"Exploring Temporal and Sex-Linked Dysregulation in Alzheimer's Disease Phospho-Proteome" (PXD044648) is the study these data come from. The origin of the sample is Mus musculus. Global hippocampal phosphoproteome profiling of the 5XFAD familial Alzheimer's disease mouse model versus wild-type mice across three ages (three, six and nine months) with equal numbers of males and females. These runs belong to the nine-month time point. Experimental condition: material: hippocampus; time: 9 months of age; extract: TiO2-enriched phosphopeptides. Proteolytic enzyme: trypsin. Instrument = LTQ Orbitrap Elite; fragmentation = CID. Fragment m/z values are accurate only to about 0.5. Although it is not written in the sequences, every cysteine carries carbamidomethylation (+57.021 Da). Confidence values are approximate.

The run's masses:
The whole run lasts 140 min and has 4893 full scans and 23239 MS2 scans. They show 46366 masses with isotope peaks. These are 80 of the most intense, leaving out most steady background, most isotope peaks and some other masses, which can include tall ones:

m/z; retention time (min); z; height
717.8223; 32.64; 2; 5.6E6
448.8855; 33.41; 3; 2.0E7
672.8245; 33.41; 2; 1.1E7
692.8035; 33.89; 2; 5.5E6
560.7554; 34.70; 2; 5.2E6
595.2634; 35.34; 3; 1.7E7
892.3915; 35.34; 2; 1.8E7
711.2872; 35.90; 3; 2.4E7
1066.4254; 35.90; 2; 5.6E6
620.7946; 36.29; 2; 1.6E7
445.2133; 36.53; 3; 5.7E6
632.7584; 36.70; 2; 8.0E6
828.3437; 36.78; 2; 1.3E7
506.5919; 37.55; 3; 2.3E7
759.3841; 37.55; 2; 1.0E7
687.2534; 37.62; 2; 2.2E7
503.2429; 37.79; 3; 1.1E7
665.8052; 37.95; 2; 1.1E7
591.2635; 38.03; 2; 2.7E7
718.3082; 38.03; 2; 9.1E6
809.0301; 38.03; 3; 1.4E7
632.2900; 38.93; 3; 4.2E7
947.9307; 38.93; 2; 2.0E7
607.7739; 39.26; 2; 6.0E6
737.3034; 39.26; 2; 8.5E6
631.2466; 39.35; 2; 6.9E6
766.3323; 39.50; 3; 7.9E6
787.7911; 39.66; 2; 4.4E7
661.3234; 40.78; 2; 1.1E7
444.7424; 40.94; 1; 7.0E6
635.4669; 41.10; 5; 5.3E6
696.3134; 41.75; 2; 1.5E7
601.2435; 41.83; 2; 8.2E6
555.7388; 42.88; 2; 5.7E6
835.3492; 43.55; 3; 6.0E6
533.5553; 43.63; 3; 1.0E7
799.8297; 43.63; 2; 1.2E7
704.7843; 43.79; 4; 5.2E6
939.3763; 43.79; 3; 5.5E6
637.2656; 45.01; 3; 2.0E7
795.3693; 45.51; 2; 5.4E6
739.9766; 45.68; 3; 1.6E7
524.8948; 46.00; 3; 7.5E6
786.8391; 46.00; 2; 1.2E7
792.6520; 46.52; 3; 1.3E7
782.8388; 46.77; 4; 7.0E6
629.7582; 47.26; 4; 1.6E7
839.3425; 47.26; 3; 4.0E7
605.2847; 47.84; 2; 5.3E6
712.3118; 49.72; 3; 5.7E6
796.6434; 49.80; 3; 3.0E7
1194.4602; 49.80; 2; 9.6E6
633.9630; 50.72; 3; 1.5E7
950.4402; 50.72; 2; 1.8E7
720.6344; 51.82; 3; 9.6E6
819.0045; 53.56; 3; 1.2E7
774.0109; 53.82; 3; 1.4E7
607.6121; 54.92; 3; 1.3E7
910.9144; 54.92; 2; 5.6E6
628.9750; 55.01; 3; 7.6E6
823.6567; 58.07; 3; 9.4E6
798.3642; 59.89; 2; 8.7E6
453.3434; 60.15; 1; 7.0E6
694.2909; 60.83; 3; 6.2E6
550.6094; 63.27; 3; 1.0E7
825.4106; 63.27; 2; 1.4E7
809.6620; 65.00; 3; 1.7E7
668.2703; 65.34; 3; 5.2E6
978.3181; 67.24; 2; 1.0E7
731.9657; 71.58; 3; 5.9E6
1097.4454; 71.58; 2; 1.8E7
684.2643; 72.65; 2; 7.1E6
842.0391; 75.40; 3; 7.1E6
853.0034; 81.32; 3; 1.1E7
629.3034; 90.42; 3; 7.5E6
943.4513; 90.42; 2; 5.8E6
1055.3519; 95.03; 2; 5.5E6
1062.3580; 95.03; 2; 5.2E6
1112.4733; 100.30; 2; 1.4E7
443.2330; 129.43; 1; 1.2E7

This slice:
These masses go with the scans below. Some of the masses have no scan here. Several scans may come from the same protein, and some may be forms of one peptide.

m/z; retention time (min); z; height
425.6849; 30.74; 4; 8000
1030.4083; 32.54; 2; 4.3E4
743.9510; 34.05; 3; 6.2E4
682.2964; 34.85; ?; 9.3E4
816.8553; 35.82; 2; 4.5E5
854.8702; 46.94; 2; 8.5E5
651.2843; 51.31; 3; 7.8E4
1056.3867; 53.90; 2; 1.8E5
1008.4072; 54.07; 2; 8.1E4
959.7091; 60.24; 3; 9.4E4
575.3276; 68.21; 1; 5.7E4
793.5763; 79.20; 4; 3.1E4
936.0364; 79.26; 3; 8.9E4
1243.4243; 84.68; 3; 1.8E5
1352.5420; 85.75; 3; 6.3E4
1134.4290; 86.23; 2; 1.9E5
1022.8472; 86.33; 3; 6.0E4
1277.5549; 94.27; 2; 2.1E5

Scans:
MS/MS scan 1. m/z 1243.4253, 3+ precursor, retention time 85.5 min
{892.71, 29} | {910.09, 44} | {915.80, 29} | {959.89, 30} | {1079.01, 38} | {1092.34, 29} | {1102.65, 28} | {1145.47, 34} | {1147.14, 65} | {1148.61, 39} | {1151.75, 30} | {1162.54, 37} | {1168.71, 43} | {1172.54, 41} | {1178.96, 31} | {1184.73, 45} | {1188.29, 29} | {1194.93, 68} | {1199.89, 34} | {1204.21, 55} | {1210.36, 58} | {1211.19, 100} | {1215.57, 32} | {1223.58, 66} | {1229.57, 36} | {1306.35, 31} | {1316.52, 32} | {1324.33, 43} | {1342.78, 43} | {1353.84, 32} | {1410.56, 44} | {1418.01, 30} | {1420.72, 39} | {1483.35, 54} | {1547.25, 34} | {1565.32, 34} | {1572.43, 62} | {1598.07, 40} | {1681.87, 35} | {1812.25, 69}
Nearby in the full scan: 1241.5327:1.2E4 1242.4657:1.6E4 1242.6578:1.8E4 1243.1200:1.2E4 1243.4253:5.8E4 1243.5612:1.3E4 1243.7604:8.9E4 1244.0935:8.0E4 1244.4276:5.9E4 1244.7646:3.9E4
Fragment ions: y11 1410.56; b13 1572.43; b22++ 1353.84; b23++ 1418.01; b25++ 1547.25; precursor-H3PO4+++ 1211.19
Top candidate: VYSLPDGTFS[Phospho]S[Phospho]EEDEEDEEEEEEEEEEEET
Match probability: 0.10
Close rivals: VYS[Phospho]LPDGTFS[Phospho]SEEDEEDEEEEEEEEEEEET (prob. 0.10); VYS[Phospho]LPDGTFSS[Phospho]EEDEEDEEEEEEEEEEEET (prob. 0.10); VYSLPDGT[Phospho]FS[Phospho]SEEDEEDEEEEEEEEEEEET (prob. 0.05); something else (prob. 0.65)
The site of the modification is ambiguous.

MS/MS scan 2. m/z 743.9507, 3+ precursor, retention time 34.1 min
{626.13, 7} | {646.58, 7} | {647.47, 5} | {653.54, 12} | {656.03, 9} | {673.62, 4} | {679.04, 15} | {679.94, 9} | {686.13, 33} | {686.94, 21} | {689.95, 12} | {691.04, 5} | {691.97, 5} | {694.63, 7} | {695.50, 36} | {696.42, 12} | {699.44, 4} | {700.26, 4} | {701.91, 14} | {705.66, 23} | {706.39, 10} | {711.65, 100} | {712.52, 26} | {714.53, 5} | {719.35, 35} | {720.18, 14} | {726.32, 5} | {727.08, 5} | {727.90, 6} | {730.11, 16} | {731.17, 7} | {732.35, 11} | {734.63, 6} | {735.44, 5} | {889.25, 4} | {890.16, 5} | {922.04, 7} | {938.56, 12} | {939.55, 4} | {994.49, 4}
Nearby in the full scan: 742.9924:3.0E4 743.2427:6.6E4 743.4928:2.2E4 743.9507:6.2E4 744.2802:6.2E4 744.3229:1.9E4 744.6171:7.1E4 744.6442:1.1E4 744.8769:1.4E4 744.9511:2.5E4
Fragment ions: b17+++ 686.13; b12-H3PO4++ 701.91; y6 or y12-H2O++ 730.11; precursor-H3PO4+++ 711.65
Top candidate: S[Phospho]SHCDSPPRSQT[Phospho]PQDTNR
Match probability: 0.15
Close rivals: S[Phospho]SHCDS[Phospho]PPRSQTPQDTNR (prob. 0.10); SS[Phospho]HCDSPPRSQT[Phospho]PQDTNR (prob. 0.10); S[Phospho]SHCDSPPRS[Phospho]QTPQDTNR (prob. 0.10); something else (prob. 0.55)
The site of the modification is ambiguous.

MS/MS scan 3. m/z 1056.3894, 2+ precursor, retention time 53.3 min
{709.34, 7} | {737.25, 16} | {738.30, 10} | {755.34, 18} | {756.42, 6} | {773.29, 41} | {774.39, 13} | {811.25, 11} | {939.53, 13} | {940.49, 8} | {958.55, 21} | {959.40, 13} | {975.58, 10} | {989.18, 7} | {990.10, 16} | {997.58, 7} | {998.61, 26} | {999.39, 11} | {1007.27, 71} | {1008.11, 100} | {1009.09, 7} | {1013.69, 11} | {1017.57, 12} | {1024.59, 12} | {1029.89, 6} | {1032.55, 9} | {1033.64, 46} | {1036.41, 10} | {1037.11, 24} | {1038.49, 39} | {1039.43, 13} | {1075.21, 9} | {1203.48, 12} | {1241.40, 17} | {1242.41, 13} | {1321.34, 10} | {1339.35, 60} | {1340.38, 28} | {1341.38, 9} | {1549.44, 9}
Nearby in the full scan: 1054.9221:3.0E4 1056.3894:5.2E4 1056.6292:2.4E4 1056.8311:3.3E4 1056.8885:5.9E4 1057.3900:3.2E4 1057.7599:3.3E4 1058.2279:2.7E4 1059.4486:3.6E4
Fragment ions: y7 811.25; y9 1075.21; y11 1339.35; y13 1549.44; b8 773.29; y11-H3PO4 1241.40; y11-H2O 1321.34; b8-H2O 755.34; b11-H3PO4 1036.41; b12-H3PO4 1203.48; precursor-H3PO4++ 1007.27; b8-H2O iso1 756.42; b8 iso1 774.39; y11 iso1 1340.38
Top candidate: M[Oxidation]GPSSSPIPS[Phospho]PS[Phospho]PS[Phospho]PTDSK
Match probability: 0.40
Close rivals: M[Oxidation]GPSSSPIPS[Phospho]PS[Phospho]PSPTDS[Phospho]K (prob. 0.20); M[Oxidation]GPSSSPIPSPS[Phospho]PS[Phospho]PTDS[Phospho]K (prob. 0.10); M[Oxidation]GPSSSPIPS[Phospho]PSPS[Phospho]PTDS[Phospho]K (prob. 0.10); something else (prob. 0.20)
The site of the modification is ambiguous.

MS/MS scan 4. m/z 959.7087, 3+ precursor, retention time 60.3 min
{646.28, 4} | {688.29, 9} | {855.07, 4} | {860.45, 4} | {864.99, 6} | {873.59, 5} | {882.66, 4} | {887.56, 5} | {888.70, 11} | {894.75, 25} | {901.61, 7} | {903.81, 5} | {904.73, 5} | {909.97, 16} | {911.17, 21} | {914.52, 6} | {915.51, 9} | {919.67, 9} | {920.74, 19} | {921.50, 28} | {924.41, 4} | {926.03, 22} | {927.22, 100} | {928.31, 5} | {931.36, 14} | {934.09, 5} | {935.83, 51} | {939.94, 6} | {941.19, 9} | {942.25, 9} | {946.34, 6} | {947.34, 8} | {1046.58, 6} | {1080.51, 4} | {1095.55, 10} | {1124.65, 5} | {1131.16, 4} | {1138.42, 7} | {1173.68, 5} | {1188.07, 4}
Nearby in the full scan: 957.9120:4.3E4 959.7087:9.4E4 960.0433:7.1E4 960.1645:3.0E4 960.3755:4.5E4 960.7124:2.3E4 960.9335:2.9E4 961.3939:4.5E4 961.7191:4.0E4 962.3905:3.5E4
Fragment ions: y6 646.28; y19++ 1095.55; y20++ 1173.68; b6 688.29; y9-H3PO4 873.59; y16-H3PO4++ 864.99; y19-H3PO4++ 1046.58; y20-H3PO4++ 1124.65; b22-H3PO4++ 1188.07; precursor-H3PO4+++ 927.22
Top candidate: SDISERPS[Phospho]VDDVES[Phospho]ETGS[Phospho]TGALETR
Match probability: 0.15
Close rivals: SDISERPS[Phospho]VDDVES[Phospho]ETGST[Phospho]GALETR (prob. 0.05); SDISERPS[Phospho]VDDVES[Phospho]ETGSTGALET[Phospho]R (prob. 0.05); something else (prob. 0.75)
The site of the modification is ambiguous.

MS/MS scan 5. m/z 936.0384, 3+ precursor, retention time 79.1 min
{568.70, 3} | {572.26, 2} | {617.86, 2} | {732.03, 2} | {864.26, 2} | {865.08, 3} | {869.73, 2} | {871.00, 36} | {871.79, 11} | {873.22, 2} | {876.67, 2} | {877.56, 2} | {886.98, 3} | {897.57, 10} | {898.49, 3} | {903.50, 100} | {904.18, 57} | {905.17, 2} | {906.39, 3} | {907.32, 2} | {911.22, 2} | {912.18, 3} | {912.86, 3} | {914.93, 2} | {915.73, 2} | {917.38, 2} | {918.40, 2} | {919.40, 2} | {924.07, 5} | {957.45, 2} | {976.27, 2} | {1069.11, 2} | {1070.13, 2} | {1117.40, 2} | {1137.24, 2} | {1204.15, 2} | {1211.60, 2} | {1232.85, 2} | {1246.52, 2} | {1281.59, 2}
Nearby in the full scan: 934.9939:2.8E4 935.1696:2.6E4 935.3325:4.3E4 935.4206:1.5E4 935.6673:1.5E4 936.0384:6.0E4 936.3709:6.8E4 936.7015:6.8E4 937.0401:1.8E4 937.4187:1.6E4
Fragment ions: y21+++ 865.08; b8 873.22; y7-H2O 906.39; y9-H3PO4++ 568.70; y15-H3PO4++ 918.40; precursor-H3PO4+++ 903.50; y7-H2O iso1 907.32
Top candidate: GRADGDWDDQEVLDYFS[Phospho]DKES[Phospho]AK
Match probability: 0.80
Close rivals: GRADGDWDDQEVLDY[Phospho]FSDKES[Phospho]AK (prob. 0.05); something else (prob. 0.15)
The site of the modification is ambiguous.

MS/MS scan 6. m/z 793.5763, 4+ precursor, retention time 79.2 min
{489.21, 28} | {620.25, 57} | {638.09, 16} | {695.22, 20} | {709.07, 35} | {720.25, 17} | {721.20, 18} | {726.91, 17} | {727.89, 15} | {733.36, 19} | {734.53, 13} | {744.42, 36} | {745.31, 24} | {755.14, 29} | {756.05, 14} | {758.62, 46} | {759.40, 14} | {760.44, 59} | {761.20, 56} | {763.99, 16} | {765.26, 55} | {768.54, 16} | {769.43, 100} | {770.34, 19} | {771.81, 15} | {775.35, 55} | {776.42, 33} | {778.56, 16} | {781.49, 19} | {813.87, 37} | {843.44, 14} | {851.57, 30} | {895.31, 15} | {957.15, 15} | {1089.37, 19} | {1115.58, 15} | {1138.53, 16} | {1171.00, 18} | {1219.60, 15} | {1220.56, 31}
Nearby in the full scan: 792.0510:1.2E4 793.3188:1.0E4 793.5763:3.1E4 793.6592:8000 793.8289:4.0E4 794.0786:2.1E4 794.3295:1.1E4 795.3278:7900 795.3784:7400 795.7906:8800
Fragment ions: y4 489.21; y5 620.25; y6 733.36; y16++ 957.15; y18+++ 709.07; b19++ 1138.53; b20-H3PO4++ 1171.00; b19-H3PO4++ or y9-H2O 1089.37; precursor-H3PO4++++ 769.43
Top candidate: ELDDIS[Phospho]LT[Phospho]PDPEPTHEDPNYLMANER
Match probability: 0.80
Close rivals: ELDDISLT[Phospho]PDPEPT[Phospho]HEDPNYLMANER (prob. 0.05); something else (prob. 0.15)
The site of the modification is ambiguous.

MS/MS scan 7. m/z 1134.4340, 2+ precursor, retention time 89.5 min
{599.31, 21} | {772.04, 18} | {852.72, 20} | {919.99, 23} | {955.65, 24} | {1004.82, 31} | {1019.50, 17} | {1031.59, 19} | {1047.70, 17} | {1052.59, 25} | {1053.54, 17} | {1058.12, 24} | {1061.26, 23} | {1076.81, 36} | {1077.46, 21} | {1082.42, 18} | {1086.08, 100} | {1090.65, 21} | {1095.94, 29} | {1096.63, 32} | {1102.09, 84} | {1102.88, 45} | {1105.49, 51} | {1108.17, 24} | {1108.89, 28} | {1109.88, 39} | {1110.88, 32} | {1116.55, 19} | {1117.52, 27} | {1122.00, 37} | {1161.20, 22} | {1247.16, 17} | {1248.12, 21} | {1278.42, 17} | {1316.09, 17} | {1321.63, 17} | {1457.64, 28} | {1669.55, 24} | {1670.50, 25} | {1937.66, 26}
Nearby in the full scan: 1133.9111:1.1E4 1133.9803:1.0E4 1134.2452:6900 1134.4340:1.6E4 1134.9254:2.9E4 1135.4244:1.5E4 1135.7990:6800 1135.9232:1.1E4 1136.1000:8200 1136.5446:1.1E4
Fragment ions: no assignments
Top candidate: no peptide assigned

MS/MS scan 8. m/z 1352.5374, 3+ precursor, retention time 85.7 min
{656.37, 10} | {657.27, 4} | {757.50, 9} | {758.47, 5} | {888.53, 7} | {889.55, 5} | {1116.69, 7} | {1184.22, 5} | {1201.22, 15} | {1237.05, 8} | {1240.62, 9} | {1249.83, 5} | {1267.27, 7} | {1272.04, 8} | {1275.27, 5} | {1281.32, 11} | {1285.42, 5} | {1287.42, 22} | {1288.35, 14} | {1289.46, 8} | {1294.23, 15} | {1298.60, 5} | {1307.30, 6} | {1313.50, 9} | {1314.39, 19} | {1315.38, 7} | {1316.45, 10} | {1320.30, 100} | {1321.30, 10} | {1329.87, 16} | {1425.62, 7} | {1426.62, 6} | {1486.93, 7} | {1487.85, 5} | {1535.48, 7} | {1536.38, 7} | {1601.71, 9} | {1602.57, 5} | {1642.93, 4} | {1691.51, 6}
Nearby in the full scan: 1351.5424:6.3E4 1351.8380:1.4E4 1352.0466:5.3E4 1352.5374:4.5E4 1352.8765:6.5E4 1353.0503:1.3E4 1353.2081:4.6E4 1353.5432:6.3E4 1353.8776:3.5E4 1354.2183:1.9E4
Fragment ions: y6 656.37; y7 757.50; y8 888.53; y10 1116.69; y12 1287.42; y23-H2O++ 1267.27; y31+++ or y32-H3PO4+++ 1201.22; precursor-H3PO4+++ 1320.30; y6 iso1 657.27; y7 iso1 758.47; y8 iso1 889.55; y12 iso1 1288.35
Top candidate: IDEPNT[Phospho]PYHNMIGDDEDAYS[Phospho]DSEGNEVMTPDILAK
Match probability: 0.20
Close rivals: IDEPNT[Phospho]PYHNMIGDDEDAYSDS[Phospho]EGNEVMTPDILAK (prob. 0.15); IDEPNTPYHNMIGDDEDAYS[Phospho]DS[Phospho]EGNEVMTPDILAK (prob. 0.10); something else (prob. 0.55)
The site of the modification is ambiguous.

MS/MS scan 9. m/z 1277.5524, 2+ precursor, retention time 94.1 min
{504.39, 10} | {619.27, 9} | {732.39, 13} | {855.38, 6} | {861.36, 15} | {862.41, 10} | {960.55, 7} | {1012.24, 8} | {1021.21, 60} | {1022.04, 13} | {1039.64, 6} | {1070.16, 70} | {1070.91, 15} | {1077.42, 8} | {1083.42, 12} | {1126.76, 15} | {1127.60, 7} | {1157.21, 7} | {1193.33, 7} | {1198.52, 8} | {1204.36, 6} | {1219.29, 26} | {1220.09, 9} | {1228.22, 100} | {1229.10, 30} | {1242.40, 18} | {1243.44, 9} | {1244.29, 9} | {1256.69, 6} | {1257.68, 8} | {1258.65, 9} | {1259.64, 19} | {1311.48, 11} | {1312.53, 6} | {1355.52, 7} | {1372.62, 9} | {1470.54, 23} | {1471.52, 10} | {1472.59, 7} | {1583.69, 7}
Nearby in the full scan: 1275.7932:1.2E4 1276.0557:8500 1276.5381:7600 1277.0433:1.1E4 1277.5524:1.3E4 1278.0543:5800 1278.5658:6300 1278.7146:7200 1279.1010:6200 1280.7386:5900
Fragment ions: no assignments
Top candidate: none found

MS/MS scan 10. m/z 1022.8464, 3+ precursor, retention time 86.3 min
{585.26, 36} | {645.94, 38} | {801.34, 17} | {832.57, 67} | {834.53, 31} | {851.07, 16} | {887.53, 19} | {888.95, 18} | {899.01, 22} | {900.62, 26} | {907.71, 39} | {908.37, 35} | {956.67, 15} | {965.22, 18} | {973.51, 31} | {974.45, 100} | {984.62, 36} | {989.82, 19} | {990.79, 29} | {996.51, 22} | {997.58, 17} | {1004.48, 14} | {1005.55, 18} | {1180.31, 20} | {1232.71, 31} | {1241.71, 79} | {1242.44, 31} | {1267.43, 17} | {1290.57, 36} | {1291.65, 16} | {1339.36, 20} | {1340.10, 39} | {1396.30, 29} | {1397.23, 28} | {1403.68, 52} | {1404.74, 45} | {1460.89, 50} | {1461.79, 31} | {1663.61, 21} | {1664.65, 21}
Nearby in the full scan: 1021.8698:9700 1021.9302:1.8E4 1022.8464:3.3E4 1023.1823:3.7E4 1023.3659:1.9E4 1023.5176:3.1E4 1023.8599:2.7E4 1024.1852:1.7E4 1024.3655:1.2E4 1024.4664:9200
Fragment ions: y5 585.26; y7 801.34; y10 1180.31; y11 1267.43; y15 1663.61; y15++ 832.57; y16++ 888.95; b13++ 645.94; b14 1403.68; b17++ 851.07; b18++ 900.62; b24++ 1241.71; b26++ 1340.10; b27++ 1396.30; b28++ 1460.89; y9-NH3 996.51; b24-H2O++ 1232.71; y9-NH3 iso1 997.58; b14 iso1 1404.74; y15 iso1 1664.65
Top candidate: ASALSEHISPVVVIPAEVSS[Phospho]PDSEPVLEK
Match probability: 0.75
Close rivals: ASALSEHISPVVVIPAEVS[Phospho]SPDSEPVLEK (prob. 0.10); something else (prob. 0.15)
The site of the modification is ambiguous.

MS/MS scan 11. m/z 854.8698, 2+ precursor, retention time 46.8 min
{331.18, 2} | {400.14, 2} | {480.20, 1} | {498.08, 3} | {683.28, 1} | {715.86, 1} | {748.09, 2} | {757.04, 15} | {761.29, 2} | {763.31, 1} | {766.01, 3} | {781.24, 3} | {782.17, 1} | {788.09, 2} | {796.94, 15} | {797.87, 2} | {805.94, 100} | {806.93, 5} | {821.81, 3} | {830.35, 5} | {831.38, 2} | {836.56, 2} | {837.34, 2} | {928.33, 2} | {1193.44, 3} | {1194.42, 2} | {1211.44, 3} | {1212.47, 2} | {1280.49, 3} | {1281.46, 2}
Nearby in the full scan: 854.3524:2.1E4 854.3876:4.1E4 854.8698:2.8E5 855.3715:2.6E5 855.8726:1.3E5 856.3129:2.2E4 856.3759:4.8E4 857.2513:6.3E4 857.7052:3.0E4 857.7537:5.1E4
Fragment ions: y3 331.18; y4 498.08; b6 761.29; b7 928.33; b10 1211.44; y4-H3PO4 400.14; y7-H3PO4 683.28; b7-H3PO4 830.35; b10-H2O 1193.44; b11-H3PO4 1280.49; precursor-H3PO4++ 805.94; b7-H3PO4 iso1 831.38; b10 iso1 1212.47; b11-H3PO4 iso1 1281.46
Top candidate: FLEQSRS[Phospho]PSVS[Phospho]PSK
Match probability: 0.80
Close rivals: something else (prob. 0.20)

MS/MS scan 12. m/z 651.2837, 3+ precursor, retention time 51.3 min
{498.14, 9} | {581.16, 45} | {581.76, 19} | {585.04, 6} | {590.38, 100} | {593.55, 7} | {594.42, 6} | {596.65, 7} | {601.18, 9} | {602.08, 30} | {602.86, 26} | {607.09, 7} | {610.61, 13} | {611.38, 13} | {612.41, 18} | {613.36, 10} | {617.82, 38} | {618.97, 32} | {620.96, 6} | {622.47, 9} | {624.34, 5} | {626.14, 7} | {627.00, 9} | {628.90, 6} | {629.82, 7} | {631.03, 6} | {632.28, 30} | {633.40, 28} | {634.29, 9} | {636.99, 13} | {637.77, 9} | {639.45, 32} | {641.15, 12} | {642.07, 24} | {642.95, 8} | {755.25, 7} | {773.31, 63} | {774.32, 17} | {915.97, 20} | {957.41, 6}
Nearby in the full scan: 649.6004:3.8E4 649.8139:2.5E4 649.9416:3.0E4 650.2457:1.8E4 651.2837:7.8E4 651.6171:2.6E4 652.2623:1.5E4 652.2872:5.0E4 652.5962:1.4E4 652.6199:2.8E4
Fragment ions: y9++ 498.14; y11++ 590.38; b8 773.31; b10 957.41; b8-H2O 755.25; a7 632.28; b8 iso1 774.32
Top candidate: M[Oxidation]GPSSSPIPSPS[Phospho]PSPTDSK
Match probability: 0.35
Close rivals: M[Oxidation]GPSSSPIPSPSPS[Phospho]PTDSK (prob. 0.10); M[Oxidation]GPSSSPIPS[Phospho]PSPSPTDSK (prob. 0.05); something else (prob. 0.50)
The site of the modification is ambiguous.

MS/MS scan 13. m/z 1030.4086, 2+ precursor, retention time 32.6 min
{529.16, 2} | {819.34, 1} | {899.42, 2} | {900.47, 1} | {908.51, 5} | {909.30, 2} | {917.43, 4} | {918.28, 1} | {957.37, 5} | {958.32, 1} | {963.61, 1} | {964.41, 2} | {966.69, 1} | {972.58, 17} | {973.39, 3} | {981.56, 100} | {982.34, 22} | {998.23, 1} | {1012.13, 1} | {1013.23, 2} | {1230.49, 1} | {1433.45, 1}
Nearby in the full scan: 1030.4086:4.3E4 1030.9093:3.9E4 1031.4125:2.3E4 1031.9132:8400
Fragment ions: y8 819.34; b18++ 957.37; y14-H3PO4 1433.45; b18-H3PO4++ 908.51; precursor-H3PO4++ 981.56
Top candidate: GRAEDEGS[Phospho]TEEGGKADEDK
Match probability: 0.40
Close rivals: GRAEDEGST[Phospho]EEGGKADEDK (prob. 0.20); something else (prob. 0.40)
The site of the modification is ambiguous.

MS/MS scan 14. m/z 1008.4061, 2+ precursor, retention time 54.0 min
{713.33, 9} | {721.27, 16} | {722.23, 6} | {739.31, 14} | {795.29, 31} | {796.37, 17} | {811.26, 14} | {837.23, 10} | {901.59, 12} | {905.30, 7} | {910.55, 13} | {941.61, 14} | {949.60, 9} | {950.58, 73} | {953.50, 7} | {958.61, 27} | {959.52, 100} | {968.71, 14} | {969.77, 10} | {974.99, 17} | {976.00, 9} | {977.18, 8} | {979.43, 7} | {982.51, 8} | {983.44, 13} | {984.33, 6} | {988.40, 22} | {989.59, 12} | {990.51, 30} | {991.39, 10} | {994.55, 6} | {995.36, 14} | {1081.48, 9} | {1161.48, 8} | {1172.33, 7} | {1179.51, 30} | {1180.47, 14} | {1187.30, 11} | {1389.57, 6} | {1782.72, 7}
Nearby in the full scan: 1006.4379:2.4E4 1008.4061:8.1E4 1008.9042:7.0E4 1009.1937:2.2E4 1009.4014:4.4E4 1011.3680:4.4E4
Fragment ions: y7 811.26; y9 995.36; y11 1179.51; y13 1389.57; b8 837.23; b17 1782.72; y7-H3PO4 713.33; y11-H3PO4 1081.48; y11-H2O 1161.48; y17-H2O++ 905.30; b8-H3PO4 739.31; b12-H2O 1187.30; precursor-H3PO4++ 959.52; y11 iso1 1180.47
Top candidate: MGPSSS[Phospho]PIPSPSPS[Phospho]PTDSK
Match probability: 0.45
Close rivals: MGPSSS[Phospho]PIPSPS[Phospho]PSPTDSK (prob. 0.15); MGPSSS[Phospho]PIPSPSPSPTDS[Phospho]K (prob. 0.05); something else (prob. 0.35)
The site of the modification is ambiguous.

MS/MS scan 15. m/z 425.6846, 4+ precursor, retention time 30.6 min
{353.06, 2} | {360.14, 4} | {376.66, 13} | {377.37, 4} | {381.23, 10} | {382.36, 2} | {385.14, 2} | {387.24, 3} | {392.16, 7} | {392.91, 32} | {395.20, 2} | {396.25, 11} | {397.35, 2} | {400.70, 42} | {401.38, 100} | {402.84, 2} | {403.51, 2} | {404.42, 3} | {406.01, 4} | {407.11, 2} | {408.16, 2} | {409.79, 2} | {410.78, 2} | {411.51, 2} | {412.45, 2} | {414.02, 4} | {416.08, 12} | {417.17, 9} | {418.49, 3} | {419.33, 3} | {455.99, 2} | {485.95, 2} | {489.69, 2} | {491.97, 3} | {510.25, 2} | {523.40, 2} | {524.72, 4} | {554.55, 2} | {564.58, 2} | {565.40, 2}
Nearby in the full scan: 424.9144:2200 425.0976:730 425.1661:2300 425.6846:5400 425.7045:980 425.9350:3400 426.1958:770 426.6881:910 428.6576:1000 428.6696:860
Fragment ions: precursor-H3PO4++++ 401.38
Top candidate: DQDAGS[Phospho]EQAKDSLQK
Match probability: 0.80
Close rivals: DQDAGSEQAKDS[Phospho]LQK (prob. 0.05)
The site of the modification is ambiguous.

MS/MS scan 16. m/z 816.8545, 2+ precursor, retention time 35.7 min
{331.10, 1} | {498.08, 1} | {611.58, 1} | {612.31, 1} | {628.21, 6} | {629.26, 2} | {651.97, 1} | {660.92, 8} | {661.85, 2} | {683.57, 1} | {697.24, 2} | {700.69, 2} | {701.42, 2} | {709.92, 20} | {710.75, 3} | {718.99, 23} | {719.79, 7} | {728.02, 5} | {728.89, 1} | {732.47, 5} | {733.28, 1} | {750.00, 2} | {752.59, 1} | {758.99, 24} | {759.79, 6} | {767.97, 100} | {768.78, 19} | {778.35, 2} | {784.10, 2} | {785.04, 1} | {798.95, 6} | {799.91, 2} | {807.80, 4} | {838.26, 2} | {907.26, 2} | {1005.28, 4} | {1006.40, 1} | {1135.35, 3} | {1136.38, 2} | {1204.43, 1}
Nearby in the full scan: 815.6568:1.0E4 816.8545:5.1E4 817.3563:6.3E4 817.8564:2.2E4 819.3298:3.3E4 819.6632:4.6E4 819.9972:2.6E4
Fragment ions: y8 1005.28; y12++ 709.92; b6 628.21; y8-H3PO4 907.26; y12-H3PO4++ 660.92; b7-H3PO4 697.24; b11-H3PO4 1204.43; precursor-H3PO4++ 767.97; precursor-H2O++ 807.80; b6 iso1 629.26; y8 iso1 1006.40
Top candidate: VDGKLDS[Phospho]PSRS[Phospho]PSK
Match probability: 0.70
Close rivals: VDGKLDS[Phospho]PS[Phospho]RSPSK (prob. 0.15); something else (prob. 0.15)
The site of the modification is ambiguous.

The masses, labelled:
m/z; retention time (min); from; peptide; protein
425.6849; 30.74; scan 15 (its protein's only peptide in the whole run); DQDAGS[Phospho]EQAKDSLQK (site uncertain); Pappa2 (rests on one peptide)
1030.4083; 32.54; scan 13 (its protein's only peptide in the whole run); GRAEDEGS[Phospho]TEEGGKADEDK (only a guess); Tceal5, if the peptide is right (rests on one peptide)
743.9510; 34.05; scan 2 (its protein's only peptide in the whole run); S[Phospho]SHCDSPPRSQT[Phospho]PQDTNR (only a guess); Bnip3, if the peptide is right (rests on one peptide)
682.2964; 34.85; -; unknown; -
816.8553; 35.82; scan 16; VDGKLDS[Phospho]PSRS[Phospho]PSK (site uncertain); C2cd2l
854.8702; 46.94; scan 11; FLEQSRS[Phospho]PSVS[Phospho]PSK (uncertain); Vps50, if the peptide is right
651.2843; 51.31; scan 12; M[Oxidation]GPSSSPIPSPS[Phospho]PSPTDSK (only a guess); Prkcg, if the peptide is right
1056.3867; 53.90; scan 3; M[Oxidation]GPSSSPIPS[Phospho]PS[Phospho]PS[Phospho]PTDSK (only a guess); Prkcg, if the peptide is right
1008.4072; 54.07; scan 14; MGPSSS[Phospho]PIPSPSPS[Phospho]PTDSK (only a guess); Prkcg, if the peptide is right
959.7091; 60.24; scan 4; SDISERPS[Phospho]VDDVES[Phospho]ETGS[Phospho]TGALETR (only a guess); C2cd2l, if the peptide is right
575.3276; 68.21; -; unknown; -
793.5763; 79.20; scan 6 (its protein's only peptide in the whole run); ELDDIS[Phospho]LT[Phospho]PDPEPTHEDPNYLMANER (site uncertain); Rufy3 (rests on one peptide)
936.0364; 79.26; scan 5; GRADGDWDDQEVLDYFS[Phospho]DKES[Phospho]AK (site uncertain); Bclaf1
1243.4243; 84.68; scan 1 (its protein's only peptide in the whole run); VYSLPDGTFS[Phospho]S[Phospho]EEDEEDEEEEEEEEEEEET (only a guess); Eif3d, if the peptide is right (rests on one peptide)
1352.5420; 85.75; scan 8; IDEPNT[Phospho]PYHNMIGDDEDAYS[Phospho]DSEGNEVMTPDILAK (only a guess); Ppp1r2, if the peptide is right
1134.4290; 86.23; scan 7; unknown; -
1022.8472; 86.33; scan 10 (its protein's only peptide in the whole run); ASALSEHISPVVVIPAEVSS[Phospho]PDSEPVLEK (site uncertain); Hip1 (rests on one peptide)
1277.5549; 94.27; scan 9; unknown; -